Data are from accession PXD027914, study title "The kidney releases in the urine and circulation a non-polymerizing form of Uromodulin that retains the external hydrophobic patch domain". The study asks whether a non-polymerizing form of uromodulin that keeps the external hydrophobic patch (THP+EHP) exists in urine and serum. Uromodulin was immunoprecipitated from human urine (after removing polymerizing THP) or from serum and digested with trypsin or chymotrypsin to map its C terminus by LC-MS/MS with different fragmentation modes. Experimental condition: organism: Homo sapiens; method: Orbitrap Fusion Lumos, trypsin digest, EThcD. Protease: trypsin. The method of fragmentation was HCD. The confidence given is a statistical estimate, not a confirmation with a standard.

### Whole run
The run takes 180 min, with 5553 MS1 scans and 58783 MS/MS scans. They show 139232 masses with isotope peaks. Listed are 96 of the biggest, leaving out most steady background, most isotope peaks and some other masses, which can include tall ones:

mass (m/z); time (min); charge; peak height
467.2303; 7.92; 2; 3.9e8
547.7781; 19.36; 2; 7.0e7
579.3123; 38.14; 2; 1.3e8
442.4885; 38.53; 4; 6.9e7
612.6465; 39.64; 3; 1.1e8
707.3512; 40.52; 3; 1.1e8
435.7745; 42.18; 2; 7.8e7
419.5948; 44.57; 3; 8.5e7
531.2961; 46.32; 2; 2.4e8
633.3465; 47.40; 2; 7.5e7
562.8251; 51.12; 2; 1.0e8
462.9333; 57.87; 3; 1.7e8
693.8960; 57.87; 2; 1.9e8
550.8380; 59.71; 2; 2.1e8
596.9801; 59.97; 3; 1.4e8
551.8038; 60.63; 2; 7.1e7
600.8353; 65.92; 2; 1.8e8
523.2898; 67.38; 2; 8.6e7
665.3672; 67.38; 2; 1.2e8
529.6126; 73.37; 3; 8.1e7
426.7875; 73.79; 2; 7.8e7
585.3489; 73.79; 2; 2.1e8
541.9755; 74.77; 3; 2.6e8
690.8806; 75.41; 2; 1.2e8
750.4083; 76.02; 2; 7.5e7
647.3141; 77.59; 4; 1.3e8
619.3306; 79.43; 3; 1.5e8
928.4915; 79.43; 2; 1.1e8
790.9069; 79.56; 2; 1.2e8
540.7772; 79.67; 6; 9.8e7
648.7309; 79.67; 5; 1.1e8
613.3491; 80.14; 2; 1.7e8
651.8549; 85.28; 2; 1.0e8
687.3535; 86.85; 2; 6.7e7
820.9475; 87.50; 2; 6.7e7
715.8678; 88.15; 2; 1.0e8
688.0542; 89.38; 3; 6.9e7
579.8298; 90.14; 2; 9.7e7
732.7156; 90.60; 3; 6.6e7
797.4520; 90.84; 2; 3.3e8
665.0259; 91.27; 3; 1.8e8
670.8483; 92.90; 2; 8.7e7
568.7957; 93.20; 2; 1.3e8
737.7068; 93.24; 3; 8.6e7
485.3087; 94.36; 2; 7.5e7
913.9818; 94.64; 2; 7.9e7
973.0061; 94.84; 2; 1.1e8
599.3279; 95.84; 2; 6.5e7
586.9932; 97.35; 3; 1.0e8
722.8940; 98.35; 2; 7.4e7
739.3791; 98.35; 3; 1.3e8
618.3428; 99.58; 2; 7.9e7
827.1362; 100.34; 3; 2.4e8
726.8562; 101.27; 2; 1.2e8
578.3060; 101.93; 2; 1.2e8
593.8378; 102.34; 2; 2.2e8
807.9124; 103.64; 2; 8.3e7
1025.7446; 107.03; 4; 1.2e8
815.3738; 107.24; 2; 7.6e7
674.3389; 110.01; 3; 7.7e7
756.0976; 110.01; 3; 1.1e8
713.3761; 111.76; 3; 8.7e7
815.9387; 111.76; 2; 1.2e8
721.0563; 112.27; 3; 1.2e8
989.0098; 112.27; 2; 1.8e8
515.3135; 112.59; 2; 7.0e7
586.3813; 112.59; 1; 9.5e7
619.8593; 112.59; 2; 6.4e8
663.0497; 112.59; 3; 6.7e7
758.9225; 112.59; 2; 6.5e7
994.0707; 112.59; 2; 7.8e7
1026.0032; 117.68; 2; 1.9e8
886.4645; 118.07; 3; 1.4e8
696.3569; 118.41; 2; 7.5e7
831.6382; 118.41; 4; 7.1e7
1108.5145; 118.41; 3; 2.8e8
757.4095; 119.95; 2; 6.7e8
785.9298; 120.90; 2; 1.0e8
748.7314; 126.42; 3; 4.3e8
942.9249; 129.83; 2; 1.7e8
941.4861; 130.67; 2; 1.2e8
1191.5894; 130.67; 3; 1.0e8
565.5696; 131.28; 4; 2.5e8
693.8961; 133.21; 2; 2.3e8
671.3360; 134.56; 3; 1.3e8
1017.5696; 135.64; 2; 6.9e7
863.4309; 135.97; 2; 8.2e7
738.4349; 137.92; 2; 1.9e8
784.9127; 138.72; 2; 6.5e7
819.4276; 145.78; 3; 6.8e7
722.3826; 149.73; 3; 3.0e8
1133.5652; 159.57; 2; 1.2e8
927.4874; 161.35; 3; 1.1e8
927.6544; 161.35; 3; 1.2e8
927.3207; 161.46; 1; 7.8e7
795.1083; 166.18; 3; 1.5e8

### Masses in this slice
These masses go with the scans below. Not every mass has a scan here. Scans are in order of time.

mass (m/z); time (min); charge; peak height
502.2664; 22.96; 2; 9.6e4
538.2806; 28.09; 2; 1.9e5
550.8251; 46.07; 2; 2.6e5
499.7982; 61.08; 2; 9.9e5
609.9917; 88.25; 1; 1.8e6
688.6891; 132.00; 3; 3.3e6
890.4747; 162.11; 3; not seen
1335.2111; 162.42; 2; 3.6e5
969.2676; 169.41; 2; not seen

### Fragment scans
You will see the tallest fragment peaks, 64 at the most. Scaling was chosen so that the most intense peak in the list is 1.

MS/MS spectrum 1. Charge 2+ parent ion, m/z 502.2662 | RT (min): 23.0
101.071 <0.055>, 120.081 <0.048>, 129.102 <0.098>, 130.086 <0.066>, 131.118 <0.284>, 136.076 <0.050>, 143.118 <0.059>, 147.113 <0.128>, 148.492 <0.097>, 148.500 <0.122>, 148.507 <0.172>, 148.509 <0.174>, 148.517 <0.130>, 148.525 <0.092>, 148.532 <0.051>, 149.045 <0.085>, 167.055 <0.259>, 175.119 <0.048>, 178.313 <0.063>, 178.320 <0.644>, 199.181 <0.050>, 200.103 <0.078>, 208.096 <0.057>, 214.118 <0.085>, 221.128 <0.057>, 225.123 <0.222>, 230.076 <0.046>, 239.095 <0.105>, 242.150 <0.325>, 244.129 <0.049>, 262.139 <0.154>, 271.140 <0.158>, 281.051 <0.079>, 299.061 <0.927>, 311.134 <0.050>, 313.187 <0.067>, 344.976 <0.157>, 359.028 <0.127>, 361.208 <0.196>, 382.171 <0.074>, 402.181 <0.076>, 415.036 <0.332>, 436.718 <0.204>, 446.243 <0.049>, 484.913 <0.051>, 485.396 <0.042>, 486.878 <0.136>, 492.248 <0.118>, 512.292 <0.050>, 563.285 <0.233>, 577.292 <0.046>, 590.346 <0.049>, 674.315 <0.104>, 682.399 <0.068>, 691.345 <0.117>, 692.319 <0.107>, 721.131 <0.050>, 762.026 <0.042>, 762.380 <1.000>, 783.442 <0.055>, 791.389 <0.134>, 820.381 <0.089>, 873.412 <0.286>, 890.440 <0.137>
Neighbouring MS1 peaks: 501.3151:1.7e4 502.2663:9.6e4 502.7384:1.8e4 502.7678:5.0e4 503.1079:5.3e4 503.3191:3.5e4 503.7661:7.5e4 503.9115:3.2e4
Fragment annotation:
147.113 y1 +K
262.139 y2 +D
361.208 y3 +V
492.248 y4 +M
563.285 y5 +A
691.345 y6 +Q
762.380 y7 +A
890.440 y8 +Q
242.150 b2 +LQ
313.187 b3 +A
129.102 y1-H2O
130.086 y1-NH3
244.129 y2-H2O
674.315 y6-NH3
873.412 y8-NH3
436.718 y8-H2O²⁺
225.123 b2-NH3
271.140 int. AQA
402.181 int. AQAM
101.071 Q immonium
Suggested sequence: LQAQAMVDK
Assignment confidence: very strong, 99%
Next best: none

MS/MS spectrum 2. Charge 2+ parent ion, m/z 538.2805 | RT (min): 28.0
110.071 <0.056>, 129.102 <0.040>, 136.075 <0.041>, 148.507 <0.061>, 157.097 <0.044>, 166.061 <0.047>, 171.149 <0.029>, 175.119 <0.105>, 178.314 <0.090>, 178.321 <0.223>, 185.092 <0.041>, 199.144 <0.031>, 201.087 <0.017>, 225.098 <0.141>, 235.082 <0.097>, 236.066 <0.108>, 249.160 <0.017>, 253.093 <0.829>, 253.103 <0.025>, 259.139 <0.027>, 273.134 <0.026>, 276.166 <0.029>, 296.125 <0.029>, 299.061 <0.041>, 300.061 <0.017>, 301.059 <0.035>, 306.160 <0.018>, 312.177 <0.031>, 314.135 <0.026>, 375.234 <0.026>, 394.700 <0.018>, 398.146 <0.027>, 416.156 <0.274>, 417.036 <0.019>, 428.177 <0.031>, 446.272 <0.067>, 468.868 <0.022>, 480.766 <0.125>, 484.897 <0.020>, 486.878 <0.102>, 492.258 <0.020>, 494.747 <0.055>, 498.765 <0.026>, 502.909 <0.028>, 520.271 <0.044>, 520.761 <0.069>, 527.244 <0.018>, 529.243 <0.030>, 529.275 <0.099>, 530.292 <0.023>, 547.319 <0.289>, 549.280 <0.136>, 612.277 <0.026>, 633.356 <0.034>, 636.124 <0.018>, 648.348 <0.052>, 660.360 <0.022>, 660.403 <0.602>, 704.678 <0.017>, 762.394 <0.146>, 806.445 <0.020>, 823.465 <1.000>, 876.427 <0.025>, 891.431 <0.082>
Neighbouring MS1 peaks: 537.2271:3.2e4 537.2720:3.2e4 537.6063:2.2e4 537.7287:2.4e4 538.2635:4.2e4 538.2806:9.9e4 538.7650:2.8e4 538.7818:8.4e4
Fragment annotation:
175.119 y1 +R
276.166 y2 +T
375.234 y3 +V
446.272 y4 +A
547.319 y5 +T
660.403 y6 +L
823.465 y7 +Y
480.766 y8²⁺ +H
253.093 b2 +DH
416.156 b3 +Y
529.243 b4 +L
259.139 y2-NH3
530.292 y5-NH3
806.445 y7-NH3
235.082 b2-H2O
398.146 b3-H2O
612.277 b5-H2O
225.098 a2
529.275 precursor-H2O²⁺
110.071 H immonium
136.075 Y immonium
Suggested sequence: DHYLTAVTR
Assignment confidence: very strong, 99%
Next best: none

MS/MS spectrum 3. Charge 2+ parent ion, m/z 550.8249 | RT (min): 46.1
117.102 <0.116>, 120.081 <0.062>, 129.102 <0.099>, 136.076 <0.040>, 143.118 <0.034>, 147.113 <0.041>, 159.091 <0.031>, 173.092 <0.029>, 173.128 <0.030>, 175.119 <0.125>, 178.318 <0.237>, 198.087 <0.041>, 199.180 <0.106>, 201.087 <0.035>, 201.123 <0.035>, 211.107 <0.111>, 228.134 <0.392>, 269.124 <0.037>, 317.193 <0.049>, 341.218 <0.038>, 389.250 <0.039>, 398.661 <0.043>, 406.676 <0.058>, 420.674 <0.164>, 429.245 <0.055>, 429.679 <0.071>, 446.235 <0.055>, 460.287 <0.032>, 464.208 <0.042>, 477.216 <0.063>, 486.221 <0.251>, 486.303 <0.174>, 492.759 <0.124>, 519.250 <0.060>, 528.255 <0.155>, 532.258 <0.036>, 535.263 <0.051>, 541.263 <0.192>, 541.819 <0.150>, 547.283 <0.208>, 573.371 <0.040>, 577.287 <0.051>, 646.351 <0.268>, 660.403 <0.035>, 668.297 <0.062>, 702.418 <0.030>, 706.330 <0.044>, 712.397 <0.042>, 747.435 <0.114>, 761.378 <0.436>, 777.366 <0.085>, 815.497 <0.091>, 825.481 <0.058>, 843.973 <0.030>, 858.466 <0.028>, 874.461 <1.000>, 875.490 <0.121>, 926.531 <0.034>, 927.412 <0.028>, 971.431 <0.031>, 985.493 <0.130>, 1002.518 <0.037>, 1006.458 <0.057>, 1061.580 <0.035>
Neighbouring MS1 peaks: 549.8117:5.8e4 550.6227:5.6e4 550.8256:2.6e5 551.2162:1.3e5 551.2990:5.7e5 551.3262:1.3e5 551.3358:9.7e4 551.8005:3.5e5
Fragment annotation:
175.119 y1 +R
389.250 y3 +LT
460.287 y4 +A
573.371 y5 +L
702.418 y6 +E
815.497 y7 +L
486.303 y8²⁺ +R
712.397 b6
825.481 b7 +L
926.531 b8 +T
269.124 b2-NH3
541.819 precursor-H2O²⁺
Suggested sequence: ERLELALTR
Assignment confidence: strong, 90%
Next best: none
Probable co-eluting peptide: VQLDVTEAAR (2+, m/z 551.30): b2 228.134, y3 317.193, b3 341.218, y4 446.235, y5 547.283, y6 646.351, y7 761.378, y8 874.461, y9 1002.518

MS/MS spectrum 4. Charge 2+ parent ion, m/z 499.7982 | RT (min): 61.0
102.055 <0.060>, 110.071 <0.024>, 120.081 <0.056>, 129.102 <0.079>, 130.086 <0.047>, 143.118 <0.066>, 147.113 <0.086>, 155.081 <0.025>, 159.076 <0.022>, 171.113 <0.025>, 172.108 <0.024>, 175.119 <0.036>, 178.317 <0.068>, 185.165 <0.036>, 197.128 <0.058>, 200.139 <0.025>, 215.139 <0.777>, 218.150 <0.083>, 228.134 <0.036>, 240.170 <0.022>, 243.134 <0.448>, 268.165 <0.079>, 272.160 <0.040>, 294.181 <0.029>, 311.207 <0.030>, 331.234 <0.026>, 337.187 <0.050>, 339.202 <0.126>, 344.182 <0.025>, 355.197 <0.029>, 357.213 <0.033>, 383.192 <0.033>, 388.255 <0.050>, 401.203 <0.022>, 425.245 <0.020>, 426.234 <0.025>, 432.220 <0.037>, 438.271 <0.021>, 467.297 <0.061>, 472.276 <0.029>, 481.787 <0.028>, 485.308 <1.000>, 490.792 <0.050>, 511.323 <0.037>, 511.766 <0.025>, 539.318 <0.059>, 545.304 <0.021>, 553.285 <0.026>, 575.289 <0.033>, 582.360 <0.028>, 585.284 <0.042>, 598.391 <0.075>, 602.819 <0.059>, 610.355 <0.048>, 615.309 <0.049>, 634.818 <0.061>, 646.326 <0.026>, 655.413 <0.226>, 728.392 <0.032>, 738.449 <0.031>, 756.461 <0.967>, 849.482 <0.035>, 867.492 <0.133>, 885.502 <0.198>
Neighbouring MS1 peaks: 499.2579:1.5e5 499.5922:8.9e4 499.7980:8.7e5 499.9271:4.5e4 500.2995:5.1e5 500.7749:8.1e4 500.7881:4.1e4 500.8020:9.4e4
Fragment annotation:
147.113 y1 +K
218.150 y2 +A
331.234 y3 +L
388.255 y4 +G
485.308 y5 +P
598.391 y6 +L
655.413 y7 +G
756.461 y8 +T
885.502 y9 +E
243.134 b2 +LE
344.182 b3 +T
401.203 b4 +G
129.102 y1-H2O
130.086 y1-NH3
200.139 y2-H2O
738.449 y8-H2O
867.492 y9-H2O
383.192 b4-H2O
215.139 a2
490.792 precursor-H2O²⁺
143.118 int. GL-CO
155.081 int. PG
159.076 int. TG
171.113 int. GL
268.165 int. GLP
272.160 int. TGL
339.202 int. PGLA
102.055 E immonium
Suggested sequence: LETGLPGLAK
Assignment confidence: very strong, 99%
Next best: none

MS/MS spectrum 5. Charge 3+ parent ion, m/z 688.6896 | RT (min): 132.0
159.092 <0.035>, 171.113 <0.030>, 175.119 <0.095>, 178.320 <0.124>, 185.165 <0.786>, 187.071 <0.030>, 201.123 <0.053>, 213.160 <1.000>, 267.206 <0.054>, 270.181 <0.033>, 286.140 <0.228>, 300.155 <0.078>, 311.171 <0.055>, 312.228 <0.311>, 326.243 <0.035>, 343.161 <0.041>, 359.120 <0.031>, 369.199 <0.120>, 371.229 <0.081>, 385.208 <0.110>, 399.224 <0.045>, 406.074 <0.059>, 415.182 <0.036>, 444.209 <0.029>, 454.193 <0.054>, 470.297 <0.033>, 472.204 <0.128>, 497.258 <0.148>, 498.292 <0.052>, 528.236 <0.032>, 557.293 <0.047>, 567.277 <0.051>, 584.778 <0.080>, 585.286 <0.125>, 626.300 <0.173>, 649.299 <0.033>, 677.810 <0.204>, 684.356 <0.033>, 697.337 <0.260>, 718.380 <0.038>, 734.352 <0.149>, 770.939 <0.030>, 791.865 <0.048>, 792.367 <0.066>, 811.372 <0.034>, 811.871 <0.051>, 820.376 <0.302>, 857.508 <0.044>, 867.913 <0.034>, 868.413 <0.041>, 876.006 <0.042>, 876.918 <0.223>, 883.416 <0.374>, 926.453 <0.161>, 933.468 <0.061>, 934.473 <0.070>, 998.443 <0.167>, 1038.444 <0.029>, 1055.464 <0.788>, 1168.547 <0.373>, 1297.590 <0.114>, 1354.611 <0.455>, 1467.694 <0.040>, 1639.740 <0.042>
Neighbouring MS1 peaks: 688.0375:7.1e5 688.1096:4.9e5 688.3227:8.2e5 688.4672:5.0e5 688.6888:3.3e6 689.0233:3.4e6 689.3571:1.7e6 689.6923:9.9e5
Fragment annotation:
175.119 y1 +R
369.199 y3 +GH
497.258 y4 +Q
626.300 y5 +E
697.337 y6 +A
883.416 y7 +W
998.443 y8 +D
1055.464 y9 +G
528.236 y9²⁺
1168.547 y10 +L
584.778 y10²⁺
1297.590 y11 +E
649.299 y11²⁺
1354.611 y12 +G
677.810 y12²⁺
1467.694 y13 +I
734.352 y13²⁺
791.865 y14²⁺ +D
1639.740 y15 +G
820.376 y15²⁺
876.918 y16²⁺ +L
926.453 y17²⁺ +V
213.160 b2 +VL
312.228 b3 +V
1038.444 y9-NH3
811.372 y15-H2O²⁺
867.913 y16-H2O²⁺
868.413 y16-NH3²⁺
185.165 a2
171.113 int. LG
187.071 int. GE
270.181 int. VLG
286.140 int. LGD
300.155 int. IGE
326.243 int. LVL
343.161 int. GDIG
385.208 int. VLGD
399.224 int. LGDI
415.182 int. DIGE
159.092 W immonium
792.367 y14²⁺ iso1
811.871 y15-H2O²⁺ iso1
Suggested sequence: VLVLGDIGELGDWAEQGHR
Assignment confidence: very strong, 99%
Next best: none

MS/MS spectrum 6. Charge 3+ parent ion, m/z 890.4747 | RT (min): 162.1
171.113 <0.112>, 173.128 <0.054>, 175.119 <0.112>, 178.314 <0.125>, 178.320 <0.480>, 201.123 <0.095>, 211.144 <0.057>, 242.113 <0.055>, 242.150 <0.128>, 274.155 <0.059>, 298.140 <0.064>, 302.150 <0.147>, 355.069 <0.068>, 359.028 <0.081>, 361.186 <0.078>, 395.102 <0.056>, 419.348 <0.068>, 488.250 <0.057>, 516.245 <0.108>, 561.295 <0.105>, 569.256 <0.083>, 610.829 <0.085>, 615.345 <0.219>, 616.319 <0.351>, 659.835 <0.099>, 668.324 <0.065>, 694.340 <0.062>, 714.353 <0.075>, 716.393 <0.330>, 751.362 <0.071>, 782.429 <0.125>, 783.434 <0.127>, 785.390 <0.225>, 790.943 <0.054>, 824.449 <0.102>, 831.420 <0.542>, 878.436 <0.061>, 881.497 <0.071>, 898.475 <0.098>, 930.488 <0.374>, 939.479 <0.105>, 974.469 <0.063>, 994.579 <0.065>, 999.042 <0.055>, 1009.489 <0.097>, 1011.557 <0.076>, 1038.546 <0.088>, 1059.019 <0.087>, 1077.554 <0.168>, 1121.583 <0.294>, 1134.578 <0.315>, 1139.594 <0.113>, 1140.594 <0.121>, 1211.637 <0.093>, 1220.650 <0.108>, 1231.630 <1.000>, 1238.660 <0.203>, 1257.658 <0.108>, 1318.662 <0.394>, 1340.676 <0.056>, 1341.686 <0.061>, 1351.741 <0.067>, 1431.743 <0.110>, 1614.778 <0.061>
Fragment annotation:
175.119 y1 +R
615.345 y5
716.393 y6 +T
831.420 y7 +D
930.488 y8 +V
1077.554 y9 +F
1134.578 y10 +G
1231.630 y11 +P
616.319 y11²⁺
1318.662 y12 +S
659.835 y12²⁺
1431.743 y13 +I
171.113 b2 +IG
824.449 b8
939.479 b9 +D
1038.546 b10 +V
1139.594 b11 +T
1238.660 b12 +V
1351.741 b13 +I
694.340 b7-NH3
1121.583 b11-H2O
1220.650 b12-H2O
173.128 int. LS-CO
201.123 int. LS
211.144 int. PL
242.113 int. SPG
302.150 int. PGF
516.245 int. PGFVD
569.256 int. PENID
668.324 int. PENIDV
1140.594 b11 iso1
Suggested sequence: IGLSPENIDVTVISPGFVDTPLTER
Assignment confidence: very strong, 99%
Next best: none

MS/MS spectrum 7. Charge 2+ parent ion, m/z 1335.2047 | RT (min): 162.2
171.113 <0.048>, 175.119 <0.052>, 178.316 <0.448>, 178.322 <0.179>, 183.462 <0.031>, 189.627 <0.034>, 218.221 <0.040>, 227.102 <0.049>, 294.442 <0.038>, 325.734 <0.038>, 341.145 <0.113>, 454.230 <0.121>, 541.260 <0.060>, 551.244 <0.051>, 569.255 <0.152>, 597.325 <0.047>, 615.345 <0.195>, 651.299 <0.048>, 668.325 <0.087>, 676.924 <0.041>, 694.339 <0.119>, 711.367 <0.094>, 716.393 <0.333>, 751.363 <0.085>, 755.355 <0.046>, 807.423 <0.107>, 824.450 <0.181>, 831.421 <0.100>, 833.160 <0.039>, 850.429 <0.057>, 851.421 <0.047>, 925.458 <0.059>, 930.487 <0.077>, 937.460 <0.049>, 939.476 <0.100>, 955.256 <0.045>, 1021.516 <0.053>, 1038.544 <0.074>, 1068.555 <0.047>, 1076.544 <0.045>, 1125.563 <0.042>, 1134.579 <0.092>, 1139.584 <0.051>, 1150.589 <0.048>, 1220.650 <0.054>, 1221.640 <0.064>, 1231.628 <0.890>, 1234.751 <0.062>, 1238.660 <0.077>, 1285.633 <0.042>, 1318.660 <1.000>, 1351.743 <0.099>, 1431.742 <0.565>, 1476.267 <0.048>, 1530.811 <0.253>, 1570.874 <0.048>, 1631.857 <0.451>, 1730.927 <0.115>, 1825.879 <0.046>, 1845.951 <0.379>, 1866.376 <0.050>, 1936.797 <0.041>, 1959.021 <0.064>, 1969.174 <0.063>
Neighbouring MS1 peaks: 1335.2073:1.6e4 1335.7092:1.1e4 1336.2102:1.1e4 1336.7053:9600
Same neutral mass as scan 6, at another charge and at about the same time. Recurring here: that scan's y5, y6, y7, y8, y10, y11, y12 and y13.
Fragment annotation:
175.119 y1 +R
615.345 y5
716.393 y6 +T
831.421 y7 +D
930.487 y8 +V
1134.579 y10 +GF
1231.628 y11 +P
1318.660 y12 +S
1431.742 y13 +I
1530.811 y14 +V
1631.857 y15 +T
1730.927 y16 +V
1845.951 y17 +D
1959.021 y18 +I
171.113 b2 +IG
597.325 b6
711.367 b7 +N
824.450 b8 +I
939.476 b9 +D
1038.544 b10 +V
1139.584 b11 +T
1238.660 b12 +V
1351.743 b13 +I
694.339 b7-NH3
807.423 b8-NH3
1021.516 b10-NH3
1220.650 b12-H2O
1221.640 b12-NH3
227.102 int. PE
341.145 int. PEN
454.230 int. PENI
569.255 int. PENID
668.325 int. PENIDV
Suggested sequence: IGLSPENIDVTVISPGFVDTPLTER
Assignment confidence: very strong, 99%
Next best: none

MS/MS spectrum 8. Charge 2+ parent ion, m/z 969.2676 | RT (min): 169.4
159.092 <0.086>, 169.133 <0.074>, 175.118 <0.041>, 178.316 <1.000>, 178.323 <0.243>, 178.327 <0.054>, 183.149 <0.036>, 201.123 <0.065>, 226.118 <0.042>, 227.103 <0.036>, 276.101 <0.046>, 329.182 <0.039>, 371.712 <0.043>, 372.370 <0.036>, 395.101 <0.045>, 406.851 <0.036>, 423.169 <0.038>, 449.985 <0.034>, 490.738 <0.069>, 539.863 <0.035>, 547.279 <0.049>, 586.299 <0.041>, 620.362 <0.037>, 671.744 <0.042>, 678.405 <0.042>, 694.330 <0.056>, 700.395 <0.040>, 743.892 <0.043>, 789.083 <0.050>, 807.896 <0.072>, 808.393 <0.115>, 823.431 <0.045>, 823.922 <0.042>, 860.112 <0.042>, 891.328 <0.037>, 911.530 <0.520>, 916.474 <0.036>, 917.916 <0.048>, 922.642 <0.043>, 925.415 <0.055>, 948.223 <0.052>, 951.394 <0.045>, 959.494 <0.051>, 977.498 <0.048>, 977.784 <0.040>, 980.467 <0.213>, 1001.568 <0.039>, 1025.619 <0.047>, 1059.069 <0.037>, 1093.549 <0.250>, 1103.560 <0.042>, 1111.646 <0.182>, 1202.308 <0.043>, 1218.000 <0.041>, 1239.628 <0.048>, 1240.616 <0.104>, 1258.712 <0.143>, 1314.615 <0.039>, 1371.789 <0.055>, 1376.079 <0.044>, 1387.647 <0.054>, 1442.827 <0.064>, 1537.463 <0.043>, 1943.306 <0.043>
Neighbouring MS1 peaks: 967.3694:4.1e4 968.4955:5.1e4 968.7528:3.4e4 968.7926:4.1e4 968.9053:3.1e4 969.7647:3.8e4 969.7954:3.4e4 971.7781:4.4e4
Fragment annotation: no assignments
Suggested sequence: no peptide assigned

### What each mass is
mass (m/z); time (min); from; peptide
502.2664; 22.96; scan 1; LQAQAMVDK
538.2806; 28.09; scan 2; DHYLTAVTR
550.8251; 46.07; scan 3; ERLELALTR
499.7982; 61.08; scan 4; LETGLPGLAK
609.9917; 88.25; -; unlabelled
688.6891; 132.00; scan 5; VLVLGDIGELGDWAEQGHR
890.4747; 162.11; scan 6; IGLSPENIDVTVISPGFVDTPLTER
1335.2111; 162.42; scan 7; IGLSPENIDVTVISPGFVDTPLTER
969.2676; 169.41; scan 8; unlabelled